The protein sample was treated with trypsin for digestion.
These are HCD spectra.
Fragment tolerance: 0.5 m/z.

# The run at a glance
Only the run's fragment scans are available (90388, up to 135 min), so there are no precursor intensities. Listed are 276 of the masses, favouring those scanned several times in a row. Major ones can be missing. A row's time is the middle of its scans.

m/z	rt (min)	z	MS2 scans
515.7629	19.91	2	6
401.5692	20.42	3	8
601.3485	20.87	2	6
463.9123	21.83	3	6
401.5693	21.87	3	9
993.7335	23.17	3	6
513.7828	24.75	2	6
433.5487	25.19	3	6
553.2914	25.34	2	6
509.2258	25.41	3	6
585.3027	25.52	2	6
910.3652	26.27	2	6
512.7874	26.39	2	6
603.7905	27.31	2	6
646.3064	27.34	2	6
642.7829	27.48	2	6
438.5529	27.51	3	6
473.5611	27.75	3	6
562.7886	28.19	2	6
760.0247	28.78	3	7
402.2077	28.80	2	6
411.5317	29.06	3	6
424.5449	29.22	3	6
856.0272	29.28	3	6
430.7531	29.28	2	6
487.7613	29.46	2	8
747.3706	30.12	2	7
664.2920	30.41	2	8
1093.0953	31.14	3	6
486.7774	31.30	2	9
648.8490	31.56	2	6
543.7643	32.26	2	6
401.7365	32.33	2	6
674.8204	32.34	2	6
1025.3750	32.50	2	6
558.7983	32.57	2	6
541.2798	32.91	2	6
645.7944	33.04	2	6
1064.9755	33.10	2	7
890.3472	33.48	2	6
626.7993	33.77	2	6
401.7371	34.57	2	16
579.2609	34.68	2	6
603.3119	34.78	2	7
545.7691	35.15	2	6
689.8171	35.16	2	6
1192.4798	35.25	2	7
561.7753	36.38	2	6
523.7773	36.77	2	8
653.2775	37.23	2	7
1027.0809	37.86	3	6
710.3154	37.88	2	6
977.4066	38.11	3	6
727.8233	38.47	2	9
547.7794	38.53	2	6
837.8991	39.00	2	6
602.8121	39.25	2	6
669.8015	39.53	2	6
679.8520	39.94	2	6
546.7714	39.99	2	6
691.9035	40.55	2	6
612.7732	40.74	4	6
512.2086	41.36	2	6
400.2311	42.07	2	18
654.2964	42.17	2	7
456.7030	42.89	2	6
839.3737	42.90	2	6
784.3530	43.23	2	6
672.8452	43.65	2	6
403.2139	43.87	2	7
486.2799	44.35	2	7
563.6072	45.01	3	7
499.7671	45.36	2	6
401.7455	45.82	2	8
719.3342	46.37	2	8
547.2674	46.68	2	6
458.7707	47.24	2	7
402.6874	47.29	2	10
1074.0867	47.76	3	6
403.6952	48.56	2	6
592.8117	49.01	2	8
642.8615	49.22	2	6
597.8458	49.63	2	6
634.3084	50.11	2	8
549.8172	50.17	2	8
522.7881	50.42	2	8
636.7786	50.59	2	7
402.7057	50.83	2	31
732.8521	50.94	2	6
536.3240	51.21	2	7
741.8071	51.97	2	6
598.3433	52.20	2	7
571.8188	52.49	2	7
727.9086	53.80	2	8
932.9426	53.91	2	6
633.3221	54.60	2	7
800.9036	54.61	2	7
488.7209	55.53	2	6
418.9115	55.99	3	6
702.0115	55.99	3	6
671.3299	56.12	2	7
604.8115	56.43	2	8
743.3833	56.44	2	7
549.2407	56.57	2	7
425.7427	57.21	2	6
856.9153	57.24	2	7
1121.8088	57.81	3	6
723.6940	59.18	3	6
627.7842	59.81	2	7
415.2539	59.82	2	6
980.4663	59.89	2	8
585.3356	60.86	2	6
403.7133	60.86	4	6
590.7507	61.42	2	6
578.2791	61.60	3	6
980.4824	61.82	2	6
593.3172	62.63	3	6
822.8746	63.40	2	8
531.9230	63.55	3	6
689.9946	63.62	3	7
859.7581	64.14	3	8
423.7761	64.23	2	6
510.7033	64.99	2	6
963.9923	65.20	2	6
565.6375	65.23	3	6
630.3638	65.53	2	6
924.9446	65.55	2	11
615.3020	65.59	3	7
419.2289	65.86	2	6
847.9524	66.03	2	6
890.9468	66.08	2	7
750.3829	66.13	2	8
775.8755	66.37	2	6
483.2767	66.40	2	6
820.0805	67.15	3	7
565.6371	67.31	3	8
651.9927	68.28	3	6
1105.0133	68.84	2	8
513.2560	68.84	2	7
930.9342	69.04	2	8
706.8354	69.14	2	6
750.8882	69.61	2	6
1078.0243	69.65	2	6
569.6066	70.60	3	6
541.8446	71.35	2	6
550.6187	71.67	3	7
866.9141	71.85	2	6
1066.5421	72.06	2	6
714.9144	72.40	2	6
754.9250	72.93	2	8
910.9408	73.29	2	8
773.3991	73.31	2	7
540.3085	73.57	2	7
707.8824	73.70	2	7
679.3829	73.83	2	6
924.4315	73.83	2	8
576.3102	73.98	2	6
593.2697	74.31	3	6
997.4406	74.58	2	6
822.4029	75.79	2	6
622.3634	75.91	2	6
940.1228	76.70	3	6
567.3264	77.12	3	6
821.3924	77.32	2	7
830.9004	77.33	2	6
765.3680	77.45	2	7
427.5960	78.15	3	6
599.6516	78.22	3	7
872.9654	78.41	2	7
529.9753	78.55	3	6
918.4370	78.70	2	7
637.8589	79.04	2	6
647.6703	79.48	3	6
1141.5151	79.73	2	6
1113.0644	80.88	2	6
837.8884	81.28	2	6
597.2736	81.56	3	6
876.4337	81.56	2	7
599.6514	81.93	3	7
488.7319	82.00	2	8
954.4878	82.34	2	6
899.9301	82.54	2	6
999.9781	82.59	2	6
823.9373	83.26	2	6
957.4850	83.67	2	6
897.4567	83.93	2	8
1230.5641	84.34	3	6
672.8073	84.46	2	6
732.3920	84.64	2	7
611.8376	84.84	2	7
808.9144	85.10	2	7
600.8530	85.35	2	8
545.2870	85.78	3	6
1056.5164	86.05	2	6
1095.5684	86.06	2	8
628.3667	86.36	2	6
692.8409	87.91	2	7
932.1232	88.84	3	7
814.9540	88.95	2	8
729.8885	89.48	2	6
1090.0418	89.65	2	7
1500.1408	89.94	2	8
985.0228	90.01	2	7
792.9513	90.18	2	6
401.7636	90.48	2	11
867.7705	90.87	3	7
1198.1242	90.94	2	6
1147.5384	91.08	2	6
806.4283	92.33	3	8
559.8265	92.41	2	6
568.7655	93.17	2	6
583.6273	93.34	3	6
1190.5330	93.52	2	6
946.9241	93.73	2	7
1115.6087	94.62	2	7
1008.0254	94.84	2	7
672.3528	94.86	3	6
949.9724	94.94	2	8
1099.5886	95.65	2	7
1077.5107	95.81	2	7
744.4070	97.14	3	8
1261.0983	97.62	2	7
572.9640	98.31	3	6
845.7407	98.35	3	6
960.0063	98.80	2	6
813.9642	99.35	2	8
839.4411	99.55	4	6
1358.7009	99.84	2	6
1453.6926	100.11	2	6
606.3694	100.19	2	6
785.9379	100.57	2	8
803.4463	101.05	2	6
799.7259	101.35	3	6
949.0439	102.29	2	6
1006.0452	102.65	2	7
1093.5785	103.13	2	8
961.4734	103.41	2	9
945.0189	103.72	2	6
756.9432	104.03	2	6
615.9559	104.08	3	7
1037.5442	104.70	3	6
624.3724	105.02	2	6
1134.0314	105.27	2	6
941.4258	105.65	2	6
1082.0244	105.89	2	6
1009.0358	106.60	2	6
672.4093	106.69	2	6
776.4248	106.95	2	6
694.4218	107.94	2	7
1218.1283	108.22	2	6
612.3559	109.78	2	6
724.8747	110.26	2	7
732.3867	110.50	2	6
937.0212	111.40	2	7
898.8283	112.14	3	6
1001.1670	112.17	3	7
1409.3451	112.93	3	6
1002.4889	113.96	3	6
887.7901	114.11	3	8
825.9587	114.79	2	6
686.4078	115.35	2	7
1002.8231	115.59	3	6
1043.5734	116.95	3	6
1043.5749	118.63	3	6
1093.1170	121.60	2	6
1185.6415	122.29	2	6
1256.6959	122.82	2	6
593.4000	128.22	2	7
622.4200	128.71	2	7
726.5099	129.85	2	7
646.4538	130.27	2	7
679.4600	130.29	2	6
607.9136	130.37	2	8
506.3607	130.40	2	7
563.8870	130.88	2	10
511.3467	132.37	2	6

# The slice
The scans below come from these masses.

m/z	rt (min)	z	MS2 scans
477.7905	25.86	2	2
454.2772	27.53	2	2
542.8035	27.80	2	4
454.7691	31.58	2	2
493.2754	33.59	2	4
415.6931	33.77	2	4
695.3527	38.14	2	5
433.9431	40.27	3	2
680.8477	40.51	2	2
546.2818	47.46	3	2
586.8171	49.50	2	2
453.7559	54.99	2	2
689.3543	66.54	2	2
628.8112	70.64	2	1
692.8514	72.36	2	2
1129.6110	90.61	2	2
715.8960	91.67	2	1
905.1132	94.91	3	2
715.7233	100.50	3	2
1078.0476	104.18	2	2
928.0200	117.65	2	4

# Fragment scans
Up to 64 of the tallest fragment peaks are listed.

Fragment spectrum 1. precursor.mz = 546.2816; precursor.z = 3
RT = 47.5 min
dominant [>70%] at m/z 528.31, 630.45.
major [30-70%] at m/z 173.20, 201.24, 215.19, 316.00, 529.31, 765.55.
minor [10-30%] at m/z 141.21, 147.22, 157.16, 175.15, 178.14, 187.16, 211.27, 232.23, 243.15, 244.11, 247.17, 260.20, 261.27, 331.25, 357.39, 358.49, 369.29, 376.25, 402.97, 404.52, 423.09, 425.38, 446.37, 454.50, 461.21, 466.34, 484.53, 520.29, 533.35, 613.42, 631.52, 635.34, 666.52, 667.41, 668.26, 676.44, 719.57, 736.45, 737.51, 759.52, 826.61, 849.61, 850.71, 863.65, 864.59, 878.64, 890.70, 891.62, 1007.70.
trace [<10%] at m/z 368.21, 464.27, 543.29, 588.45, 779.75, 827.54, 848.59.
Marked peaks:
175.15  y1
232.23  y2
331.25  y3
446.37  y4
533.35  y5
630.45  y6
316.00  y6++
759.52  y7
201.24  b2
357.39  b4
666.52  b7
765.55  b8
878.64  b9
1007.70  b10
215.19  y2-NH3
613.42  y6-NH3
173.20  a2
631.52  y6 13C
Sequences that fit:
#1 VTGVHGDVLEPSDVGR - 0.99

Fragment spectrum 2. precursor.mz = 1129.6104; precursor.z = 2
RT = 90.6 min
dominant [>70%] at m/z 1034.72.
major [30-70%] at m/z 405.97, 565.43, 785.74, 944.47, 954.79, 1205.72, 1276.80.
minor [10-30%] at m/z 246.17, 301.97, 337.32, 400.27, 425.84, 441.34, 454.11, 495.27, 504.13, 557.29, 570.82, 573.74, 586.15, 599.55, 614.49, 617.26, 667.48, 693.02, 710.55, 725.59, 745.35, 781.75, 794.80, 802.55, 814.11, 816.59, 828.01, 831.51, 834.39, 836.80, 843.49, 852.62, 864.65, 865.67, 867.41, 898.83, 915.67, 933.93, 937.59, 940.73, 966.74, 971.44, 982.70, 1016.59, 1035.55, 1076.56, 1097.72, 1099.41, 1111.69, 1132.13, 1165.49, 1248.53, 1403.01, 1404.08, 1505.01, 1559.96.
Marked peaks:
937.59  y9
1034.72  y10
1205.72  y12
1276.80  y13
1559.96  y16
966.74  y20++
982.70  b10
1016.59  y10-H2O
852.62  b9-NH3
954.79  a10
1035.55  y10 13C
Sequences that fit:
#1 IVNVSSVVALAGNPGQANYVASK - 0.90

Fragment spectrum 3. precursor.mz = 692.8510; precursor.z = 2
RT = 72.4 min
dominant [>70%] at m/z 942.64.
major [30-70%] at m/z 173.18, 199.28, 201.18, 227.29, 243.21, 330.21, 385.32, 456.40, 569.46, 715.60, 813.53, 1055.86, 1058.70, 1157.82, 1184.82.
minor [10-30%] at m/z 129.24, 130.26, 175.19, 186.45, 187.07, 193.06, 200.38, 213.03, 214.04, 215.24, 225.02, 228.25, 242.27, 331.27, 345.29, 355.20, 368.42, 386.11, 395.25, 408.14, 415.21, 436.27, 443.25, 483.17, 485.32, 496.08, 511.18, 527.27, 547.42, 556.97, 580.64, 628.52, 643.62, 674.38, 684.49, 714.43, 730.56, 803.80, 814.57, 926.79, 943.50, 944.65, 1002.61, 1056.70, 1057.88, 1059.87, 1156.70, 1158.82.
Marked peaks:
175.19  y1
385.32  y3
456.40  y4
569.46  y5
684.49  y6
813.53  y7
942.64  y8
1184.82  y10
201.18  b2
330.21  b3
443.25  b4
173.18  a2
415.21  a4
814.57  y7 13C
943.50  y8 13C
Sequences that fit:
#1 AEELEEDLAPLR - 0.99

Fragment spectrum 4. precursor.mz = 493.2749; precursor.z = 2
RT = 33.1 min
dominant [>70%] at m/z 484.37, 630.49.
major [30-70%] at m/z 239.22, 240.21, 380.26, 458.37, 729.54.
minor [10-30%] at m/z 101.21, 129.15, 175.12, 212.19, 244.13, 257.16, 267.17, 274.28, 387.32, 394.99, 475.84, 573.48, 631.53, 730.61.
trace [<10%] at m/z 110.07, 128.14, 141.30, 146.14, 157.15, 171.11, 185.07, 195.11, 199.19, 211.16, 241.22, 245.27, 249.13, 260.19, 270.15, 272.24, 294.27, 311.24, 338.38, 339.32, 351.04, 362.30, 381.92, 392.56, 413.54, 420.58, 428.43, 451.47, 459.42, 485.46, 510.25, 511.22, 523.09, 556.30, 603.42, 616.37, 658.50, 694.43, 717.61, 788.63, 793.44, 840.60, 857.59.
Marked peaks:
175.12  y1
274.28  y2
387.32  y3
458.37  y4
573.48  y5
630.49  y6
729.54  y7
857.59  y8
257.16  b2
157.15  y1-H2O
556.30  y5-NH3
840.60  y8-NH3
239.22  b2-H2O
240.21  b2-NH3
338.38  b3-H2O
339.32  b3-NH3
510.25  b5-H2O
694.43  b7-H2O
793.44  b8-H2O
101.21  a1
484.37  precursor-H2O++
459.42  y4 13C
631.53  y6 13C
730.61  y7 13C
Sequences that fit:
#1 QQVGDAIVR - 0.99

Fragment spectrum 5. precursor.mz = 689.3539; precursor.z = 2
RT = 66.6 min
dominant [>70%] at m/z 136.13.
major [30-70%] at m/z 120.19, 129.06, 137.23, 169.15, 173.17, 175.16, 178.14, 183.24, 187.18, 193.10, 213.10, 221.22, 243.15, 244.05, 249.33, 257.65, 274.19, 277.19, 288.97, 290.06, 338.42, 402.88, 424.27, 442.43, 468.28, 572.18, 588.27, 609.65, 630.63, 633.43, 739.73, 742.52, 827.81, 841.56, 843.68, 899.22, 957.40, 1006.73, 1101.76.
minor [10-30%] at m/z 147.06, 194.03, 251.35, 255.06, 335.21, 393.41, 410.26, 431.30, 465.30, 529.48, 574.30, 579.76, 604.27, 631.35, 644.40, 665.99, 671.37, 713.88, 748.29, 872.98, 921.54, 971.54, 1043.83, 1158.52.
Marked peaks:
175.16  y1
274.19  y2
630.63  y6
843.68  y8
1101.76  y10
277.19  b2
748.29  b6
631.35  b5-H2O
971.54  b9-H2O
249.33  a2
Sequences that fit:
#1 YLEENVGALDVR - 0.90

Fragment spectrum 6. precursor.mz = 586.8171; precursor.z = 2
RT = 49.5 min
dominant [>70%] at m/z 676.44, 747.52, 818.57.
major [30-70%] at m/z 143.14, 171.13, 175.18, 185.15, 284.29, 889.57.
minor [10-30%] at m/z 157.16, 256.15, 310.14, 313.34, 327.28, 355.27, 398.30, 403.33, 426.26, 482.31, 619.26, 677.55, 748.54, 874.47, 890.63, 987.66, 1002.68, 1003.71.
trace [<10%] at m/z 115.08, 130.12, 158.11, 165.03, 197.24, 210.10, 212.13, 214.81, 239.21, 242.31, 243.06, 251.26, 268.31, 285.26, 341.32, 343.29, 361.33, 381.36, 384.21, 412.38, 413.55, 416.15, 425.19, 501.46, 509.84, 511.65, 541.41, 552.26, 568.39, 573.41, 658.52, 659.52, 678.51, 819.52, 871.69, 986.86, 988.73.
Marked peaks:
175.18  y1
403.33  y3
619.26  y5
676.44  y6
747.52  y7
818.57  y8
889.57  y9
1002.68  y10
171.13  b2
284.29  b3
355.27  b4
426.26  b5
157.16  y1-H2O
501.46  y4-NH3
658.52  y6-H2O
659.52  y6-NH3
143.14  a2
256.15  a3
327.28  a4
398.30  a5
677.55  y6 13C
748.54  y7 13C
819.52  y8 13C
890.63  y9 13C
1003.71  y10 13C
Sequences that fit:
#1 AVLAAAGTDLDR - 0.99

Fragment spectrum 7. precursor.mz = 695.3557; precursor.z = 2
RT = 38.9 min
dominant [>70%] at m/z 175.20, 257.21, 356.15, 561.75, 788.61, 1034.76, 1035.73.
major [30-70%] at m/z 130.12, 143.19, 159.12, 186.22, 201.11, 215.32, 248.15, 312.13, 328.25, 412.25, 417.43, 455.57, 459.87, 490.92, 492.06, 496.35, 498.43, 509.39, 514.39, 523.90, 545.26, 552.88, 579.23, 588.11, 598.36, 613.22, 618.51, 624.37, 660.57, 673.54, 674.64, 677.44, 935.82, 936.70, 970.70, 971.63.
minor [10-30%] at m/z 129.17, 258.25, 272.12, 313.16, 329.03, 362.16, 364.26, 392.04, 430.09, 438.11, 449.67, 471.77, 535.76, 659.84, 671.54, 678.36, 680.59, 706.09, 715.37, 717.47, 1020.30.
Marked peaks:
248.15  y2
673.54  y6
788.61  y7
935.82  y8
1034.76  y9
659.84  y12++
143.19  b2
257.21  b3
356.15  b4
455.57  b5
717.47  b7
129.17  y1-H2O
936.70  y8 13C
1035.73  y9 13C
Sequences that fit:
#1 AANVVM[Oxidation]DPNTITK - 0.99

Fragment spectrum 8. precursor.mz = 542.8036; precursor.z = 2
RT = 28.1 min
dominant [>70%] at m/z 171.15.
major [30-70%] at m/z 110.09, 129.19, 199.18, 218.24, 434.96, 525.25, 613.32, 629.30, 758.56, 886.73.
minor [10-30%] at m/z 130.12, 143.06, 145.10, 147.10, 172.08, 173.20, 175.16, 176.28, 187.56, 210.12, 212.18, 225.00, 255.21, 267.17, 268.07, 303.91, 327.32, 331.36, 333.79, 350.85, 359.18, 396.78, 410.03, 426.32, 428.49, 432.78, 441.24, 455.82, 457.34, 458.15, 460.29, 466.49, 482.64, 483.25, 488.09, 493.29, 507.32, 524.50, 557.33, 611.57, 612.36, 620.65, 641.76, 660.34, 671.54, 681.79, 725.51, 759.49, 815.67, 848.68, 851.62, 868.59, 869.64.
Marked peaks:
147.10  y1
218.24  y2
331.36  y3
460.29  y4
557.33  y5
671.54  y7
758.56  y8
886.73  y9
199.18  b2
327.32  b3
129.19  y1-H2O
171.15  a2
759.49  y8 13C
Sequences that fit:
#1 VVQSGGPELAK - 0.99

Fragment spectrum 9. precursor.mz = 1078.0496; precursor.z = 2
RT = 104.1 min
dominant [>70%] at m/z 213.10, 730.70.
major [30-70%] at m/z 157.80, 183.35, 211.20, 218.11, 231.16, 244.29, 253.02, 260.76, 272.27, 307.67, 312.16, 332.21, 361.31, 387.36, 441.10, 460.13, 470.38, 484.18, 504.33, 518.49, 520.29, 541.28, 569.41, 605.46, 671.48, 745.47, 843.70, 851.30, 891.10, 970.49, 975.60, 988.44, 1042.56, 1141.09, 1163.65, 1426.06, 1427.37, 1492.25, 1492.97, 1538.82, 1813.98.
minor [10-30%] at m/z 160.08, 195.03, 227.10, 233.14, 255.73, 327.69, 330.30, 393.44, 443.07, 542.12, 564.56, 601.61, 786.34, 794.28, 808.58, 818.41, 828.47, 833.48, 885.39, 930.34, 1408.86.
Marked peaks:
272.27  y2
1163.65  y10
1426.06  y12
1538.82  y13
1813.98  y16
213.10  b2
443.07  b4
730.70  b7
1408.86  y12-NH3
195.03  b2-H2O
828.47  b8-NH3
Sequences that fit:
#1 VLETSSLDFSELQLYASPR - 0.90

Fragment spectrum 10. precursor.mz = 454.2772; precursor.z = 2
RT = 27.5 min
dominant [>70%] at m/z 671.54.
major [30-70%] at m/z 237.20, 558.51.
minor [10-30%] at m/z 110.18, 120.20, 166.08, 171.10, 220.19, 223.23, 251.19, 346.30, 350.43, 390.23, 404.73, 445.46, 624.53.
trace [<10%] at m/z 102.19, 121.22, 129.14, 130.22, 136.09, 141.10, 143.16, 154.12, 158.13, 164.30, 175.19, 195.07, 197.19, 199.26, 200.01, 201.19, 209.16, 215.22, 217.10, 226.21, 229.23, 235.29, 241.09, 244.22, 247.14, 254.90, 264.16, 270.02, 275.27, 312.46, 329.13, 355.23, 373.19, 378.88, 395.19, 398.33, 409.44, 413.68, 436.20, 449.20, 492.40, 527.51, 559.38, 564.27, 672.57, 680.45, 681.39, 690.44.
Marked peaks:
175.19  y1
346.30  y3
558.51  y5
671.54  y6
237.20  b2
350.43  b3
215.22  y2-NH3
209.16  a2
223.23  y4++ or b4-H2O++
110.18  H immonium
559.38  y5 13C
672.57  y6 13C
Sequences that fit:
#1 VHIIVNGR - 0.99

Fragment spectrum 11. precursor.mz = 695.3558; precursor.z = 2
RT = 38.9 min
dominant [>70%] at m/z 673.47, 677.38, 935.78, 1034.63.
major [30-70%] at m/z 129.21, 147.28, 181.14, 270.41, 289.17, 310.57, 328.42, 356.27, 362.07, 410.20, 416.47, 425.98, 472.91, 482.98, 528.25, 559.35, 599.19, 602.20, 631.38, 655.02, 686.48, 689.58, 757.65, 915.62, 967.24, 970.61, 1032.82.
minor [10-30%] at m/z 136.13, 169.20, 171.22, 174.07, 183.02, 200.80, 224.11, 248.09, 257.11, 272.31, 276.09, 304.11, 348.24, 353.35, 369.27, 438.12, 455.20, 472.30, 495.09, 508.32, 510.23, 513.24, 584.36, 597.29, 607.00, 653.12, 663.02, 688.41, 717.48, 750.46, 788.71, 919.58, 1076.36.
The same precursor as scan 7 and at about the same time. The peaks in common include scan 7's b4, b5, b7, y2, y6, y7, y8 and y9.
Marked peaks:
147.28  y1
248.09  y2
673.47  y6
788.71  y7
935.78  y8
1034.63  y9
257.11  b3
356.27  b4
455.20  b5
602.20  b6
717.48  b7
129.21  y1-H2O
584.36  b6-H2O
686.48  precursor-H2O++
Sequences that fit:
#1 AANVVM[Oxidation]DPNTITK - 0.99

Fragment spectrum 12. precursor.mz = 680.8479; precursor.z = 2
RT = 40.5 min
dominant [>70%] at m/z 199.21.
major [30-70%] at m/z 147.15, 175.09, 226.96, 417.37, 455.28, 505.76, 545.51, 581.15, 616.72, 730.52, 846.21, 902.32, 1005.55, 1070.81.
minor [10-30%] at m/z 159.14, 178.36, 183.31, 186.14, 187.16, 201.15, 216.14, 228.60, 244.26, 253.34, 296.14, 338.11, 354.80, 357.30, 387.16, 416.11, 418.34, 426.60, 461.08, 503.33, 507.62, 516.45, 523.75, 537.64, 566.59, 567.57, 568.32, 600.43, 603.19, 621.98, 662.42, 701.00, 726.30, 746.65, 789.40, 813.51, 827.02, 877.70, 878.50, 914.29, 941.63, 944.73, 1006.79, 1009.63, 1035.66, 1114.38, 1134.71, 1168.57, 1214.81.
Marked peaks:
175.09  y1
417.37  y3
545.51  y4
616.72  y5
730.52  y6
877.70  y7
1005.55  y8
503.33  y8++
1134.71  y9
944.73  b8
1168.57  b10-H2O
199.21  a2
Sequences that fit:
#1 LLEQM[Oxidation]NAQEIR - 0.99

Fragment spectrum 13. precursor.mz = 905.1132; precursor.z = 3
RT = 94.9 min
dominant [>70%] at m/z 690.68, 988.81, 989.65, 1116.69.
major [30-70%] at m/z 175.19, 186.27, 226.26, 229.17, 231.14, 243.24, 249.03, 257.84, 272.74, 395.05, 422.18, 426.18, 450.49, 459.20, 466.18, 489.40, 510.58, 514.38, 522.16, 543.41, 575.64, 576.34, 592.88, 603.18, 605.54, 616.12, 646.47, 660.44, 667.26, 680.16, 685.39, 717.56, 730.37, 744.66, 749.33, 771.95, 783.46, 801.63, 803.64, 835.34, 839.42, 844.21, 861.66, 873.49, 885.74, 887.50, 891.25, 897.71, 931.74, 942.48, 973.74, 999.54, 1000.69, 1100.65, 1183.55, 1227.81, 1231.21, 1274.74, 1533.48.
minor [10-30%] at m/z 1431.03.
Marked peaks:
175.19  y1
575.64  y5
690.68  y6
803.64  y7
931.74  y8
988.81  y9
1116.69  y10
801.63  y15++
243.24  b2
Sequences that fit:
#1 IEEVAAAGGEQGATEALQGQIDDLTAR - 0.90

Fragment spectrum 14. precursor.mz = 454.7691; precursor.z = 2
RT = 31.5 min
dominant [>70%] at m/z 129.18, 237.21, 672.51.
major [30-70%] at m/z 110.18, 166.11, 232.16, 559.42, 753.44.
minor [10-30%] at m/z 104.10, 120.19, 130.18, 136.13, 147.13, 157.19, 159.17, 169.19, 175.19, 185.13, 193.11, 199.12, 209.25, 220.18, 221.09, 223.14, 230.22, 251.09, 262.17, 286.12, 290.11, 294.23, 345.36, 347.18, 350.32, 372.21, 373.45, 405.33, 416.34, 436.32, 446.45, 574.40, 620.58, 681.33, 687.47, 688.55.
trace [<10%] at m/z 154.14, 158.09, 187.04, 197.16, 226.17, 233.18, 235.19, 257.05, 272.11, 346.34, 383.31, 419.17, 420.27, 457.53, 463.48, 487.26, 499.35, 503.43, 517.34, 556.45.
Compared with scan 10, this peptide measures about 0.98 Da heavier. Recurring here: scan 10's b2, b3 and y1.
Marked peaks:
175.19  y1
232.16  y2
347.18  y3
559.42  y5
672.51  y6
405.33  y7++
237.21  b2
350.32  b3
463.48  b4
157.19  y1-H2O
209.25  a2
110.18  H immonium
Sequences that fit:
#1 VHIIVN[Deamidated]GR - 0.98

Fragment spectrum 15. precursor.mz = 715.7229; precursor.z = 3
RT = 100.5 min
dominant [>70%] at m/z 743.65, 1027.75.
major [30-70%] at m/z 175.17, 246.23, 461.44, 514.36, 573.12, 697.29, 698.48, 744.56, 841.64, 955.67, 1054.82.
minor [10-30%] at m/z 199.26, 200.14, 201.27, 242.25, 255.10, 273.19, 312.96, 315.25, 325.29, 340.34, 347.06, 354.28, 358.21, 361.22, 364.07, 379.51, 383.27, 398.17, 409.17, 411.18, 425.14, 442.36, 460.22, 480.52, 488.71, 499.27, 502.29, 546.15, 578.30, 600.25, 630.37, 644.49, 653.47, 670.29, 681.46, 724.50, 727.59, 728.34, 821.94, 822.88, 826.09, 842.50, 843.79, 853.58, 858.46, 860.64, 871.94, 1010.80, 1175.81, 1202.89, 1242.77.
Marked peaks:
175.17  y1
246.23  y2
361.22  y3
460.22  y4
573.12  y5
743.65  y7
1027.75  y10
514.36  y10++
644.49  y12++
379.51  b7++
858.46  b8
1175.81  b11
843.79  b16++
442.36  y4-H2O
853.58  y8-H2O
201.27  a2
744.56  y7 13C
Sequences that fit:
#1 DLSKPDTTFIGVQGLLVDAR - 0.99

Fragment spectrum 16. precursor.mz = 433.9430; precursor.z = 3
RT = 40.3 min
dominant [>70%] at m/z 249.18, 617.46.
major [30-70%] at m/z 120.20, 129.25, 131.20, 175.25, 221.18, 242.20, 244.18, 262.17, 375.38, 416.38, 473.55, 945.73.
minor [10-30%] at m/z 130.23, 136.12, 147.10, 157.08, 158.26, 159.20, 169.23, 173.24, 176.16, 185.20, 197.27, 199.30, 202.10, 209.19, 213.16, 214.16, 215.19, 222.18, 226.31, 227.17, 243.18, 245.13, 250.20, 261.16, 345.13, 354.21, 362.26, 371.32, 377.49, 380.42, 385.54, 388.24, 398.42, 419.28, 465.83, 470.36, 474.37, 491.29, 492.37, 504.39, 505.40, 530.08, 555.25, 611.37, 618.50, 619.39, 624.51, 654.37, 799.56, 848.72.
Marked peaks:
147.10  y1
848.72  y8
945.73  y9
473.55  y9++
530.08  y10++
242.20  b2
129.25  y1-H2O
505.40  b5-H2O
214.16  a2
120.20  F immonium
Sequences that fit:
#1 IQIPAGKKVAFK - 0.90

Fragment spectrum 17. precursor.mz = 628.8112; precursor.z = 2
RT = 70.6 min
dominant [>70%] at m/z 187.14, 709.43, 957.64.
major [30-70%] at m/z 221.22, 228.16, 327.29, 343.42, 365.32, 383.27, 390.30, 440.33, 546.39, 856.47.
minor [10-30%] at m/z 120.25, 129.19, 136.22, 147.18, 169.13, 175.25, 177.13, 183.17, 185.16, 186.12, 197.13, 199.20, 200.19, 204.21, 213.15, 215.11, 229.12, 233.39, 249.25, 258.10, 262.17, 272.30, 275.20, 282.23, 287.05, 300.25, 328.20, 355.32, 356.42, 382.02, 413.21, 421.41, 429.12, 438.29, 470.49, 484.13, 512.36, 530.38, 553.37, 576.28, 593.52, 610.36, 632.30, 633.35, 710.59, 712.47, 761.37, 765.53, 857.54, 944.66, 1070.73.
Marked peaks:
147.18  y1
204.21  y2
275.20  y3
390.30  y4
546.39  y6
709.43  y7
355.32  y7++
856.47  y8
957.64  y9
1070.73  y10
187.14  b2
300.25  b3
129.19  y1-H2O
169.13  b2-H2O
282.23  b3-H2O
383.27  b4-H2O
530.38  b5-H2O
272.30  a3
120.25  F immonium
136.22  Y immonium
710.59  y7 13C
857.54  y8 13C
Sequences that fit:
#1 EGLTFYGVDAGK - 0.99

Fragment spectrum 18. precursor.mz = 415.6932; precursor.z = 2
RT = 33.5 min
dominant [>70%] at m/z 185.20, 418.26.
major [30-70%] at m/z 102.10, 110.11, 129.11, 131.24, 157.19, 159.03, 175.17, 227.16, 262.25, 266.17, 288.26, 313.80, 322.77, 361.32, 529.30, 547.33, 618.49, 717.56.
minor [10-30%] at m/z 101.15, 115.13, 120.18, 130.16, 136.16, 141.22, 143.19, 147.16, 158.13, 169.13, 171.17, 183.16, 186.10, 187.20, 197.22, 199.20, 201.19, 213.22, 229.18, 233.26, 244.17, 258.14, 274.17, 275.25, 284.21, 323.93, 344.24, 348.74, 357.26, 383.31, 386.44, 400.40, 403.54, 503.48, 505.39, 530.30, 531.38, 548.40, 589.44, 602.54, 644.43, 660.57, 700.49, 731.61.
Marked peaks:
175.17  y1
361.32  y2
418.26  y3
547.33  y4
274.17  y4++
644.43  y5
322.77  y5++
187.20  b2
284.21  b3
157.19  y1-H2O
344.24  y2-NH3
169.13  b2-H2O
266.17  b3-H2O
102.10  a1
548.40  y4 13C
Sequences that fit:
#1 EGPEGWR - 0.99

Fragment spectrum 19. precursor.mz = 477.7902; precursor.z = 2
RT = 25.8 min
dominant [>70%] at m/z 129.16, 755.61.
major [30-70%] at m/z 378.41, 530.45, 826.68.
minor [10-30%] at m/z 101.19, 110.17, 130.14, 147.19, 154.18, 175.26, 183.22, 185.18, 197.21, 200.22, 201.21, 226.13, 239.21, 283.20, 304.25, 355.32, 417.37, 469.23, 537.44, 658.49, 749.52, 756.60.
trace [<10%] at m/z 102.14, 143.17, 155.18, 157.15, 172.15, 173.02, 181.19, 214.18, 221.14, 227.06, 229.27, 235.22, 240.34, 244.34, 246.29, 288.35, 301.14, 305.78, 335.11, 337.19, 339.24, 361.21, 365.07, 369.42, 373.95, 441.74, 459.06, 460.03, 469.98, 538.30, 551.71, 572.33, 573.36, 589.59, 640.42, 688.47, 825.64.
Marked peaks:
175.26  y1
304.25  y2
417.37  y3
530.45  y4
658.49  y5
755.61  y6
378.41  y6++
826.68  y7
200.22  b2
157.15  y1-H2O
640.42  y5-H2O
369.42  y6-H2O++
183.22  b2-NH3
101.19  a1
172.15  a2
756.60  y6 13C
Sequences that fit:
#1 KAPQLIER - 0.99

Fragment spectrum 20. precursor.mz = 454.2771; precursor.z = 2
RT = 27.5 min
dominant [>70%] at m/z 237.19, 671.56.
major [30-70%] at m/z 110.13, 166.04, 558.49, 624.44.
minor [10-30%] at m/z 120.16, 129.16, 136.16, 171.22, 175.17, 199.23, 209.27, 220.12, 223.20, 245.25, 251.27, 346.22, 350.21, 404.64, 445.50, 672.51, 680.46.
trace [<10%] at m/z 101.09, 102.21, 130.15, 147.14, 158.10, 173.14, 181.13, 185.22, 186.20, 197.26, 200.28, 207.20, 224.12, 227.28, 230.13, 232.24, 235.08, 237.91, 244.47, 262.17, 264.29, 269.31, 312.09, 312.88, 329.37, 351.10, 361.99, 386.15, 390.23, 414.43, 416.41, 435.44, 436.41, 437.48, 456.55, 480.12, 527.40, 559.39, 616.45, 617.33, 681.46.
The same precursor as scan 10 and at about the same time. Recurring here: that scan's b2, b3, y1, y3, y5 and y6.
Marked peaks:
175.17  y1
232.24  y2
346.22  y3
558.49  y5
671.56  y6
237.19  b2
350.21  b3
158.10  y1-NH3
209.27  a2
223.20  y4++ or b4-H2O++
110.13  H immonium
559.39  y5 13C
672.51  y6 13C
Sequences that fit:
#1 VHIIVNGR - 0.99

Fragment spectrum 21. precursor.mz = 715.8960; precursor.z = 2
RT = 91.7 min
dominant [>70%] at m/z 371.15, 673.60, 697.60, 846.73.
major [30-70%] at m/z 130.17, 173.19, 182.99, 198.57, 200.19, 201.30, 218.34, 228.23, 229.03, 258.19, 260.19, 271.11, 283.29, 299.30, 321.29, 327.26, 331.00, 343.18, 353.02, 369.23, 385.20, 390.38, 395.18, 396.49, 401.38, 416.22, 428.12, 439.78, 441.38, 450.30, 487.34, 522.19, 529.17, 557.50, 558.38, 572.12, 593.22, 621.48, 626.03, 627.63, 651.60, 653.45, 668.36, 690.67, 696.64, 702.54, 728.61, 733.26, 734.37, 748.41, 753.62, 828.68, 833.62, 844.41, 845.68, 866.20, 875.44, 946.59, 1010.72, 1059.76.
Marked peaks:
218.34  y2
833.62  y8
946.59  y9
1059.76  y10
200.19  b2
271.11  b3
385.20  y4-H2O
Sequences that fit:
#1 AQATLLSTLENAAK - 0.90

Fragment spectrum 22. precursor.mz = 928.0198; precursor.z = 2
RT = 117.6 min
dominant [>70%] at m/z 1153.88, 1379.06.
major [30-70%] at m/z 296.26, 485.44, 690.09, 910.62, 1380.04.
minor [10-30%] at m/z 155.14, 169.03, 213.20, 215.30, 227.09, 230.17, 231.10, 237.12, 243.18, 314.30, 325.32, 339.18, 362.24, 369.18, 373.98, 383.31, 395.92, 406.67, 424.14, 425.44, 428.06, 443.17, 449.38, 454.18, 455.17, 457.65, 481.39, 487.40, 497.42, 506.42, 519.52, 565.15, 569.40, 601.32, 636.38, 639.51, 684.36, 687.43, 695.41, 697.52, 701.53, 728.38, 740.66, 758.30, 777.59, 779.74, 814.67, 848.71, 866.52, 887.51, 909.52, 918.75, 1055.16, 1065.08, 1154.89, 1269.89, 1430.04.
Marked peaks:
701.53  y7
814.67  y8
1153.88  y11
1379.06  y14
690.09  y14++
213.20  b2
314.30  b3
215.30  y2-NH3
497.42  y5-H2O
296.26  b3-H2O
449.38  a4
910.62  b9-H2O or y9-NH3
1380.04  y14 13C
Sequences that fit:
#1 IVTYPGAPEILADLVAGR - 0.90

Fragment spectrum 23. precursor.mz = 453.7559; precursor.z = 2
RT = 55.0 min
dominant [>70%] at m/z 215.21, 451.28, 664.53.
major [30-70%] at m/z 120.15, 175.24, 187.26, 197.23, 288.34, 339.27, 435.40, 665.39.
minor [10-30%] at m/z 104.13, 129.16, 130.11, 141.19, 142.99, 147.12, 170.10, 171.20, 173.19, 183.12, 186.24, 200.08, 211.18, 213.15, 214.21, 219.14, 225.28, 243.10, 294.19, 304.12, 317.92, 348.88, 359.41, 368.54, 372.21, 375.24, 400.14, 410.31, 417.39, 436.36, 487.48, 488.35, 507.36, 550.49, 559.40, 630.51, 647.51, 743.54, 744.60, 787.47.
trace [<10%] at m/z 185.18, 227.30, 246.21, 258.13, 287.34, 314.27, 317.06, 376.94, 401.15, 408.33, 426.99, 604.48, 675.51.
Marked peaks:
175.24  y1
288.34  y2
451.28  y3
550.49  y4
664.53  y5
243.10  b2
647.51  y5-NH3
225.28  b2-H2O
339.27  b3-H2O
215.21  a2
665.39  y5 13C
Sequences that fit:
#1 ELNVYLR - 0.85
#2 other - 0.15

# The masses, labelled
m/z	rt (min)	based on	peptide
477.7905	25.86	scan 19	KAPQLIER
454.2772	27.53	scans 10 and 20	VHIIVNGR
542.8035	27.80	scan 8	VVQSGGPELAK
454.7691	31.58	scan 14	VHIIVN[Deamidated]GR
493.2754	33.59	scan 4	QQVGDAIVR
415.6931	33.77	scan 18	EGPEGWR
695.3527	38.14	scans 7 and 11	AANVVM[Oxidation]DPNTITK
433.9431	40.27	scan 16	IQIPAGKKVAFK
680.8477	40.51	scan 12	LLEQM[Oxidation]NAQEIR
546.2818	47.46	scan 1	VTGVHGDVLEPSDVGR
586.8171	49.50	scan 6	AVLAAAGTDLDR
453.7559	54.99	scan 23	ELNVYLR
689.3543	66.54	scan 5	YLEENVGALDVR
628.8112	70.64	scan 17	EGLTFYGVDAGK
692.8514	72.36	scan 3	AEELEEDLAPLR
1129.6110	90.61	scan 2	IVNVSSVVALAGNPGQANYVASK
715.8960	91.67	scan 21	AQATLLSTLENAAK
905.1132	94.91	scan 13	IEEVAAAGGEQGATEALQGQIDDLTAR
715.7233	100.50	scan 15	DLSKPDTTFIGVQGLLVDAR
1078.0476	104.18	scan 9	VLETSSLDFSELQLYASPR
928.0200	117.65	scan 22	IVTYPGAPEILADLVAGR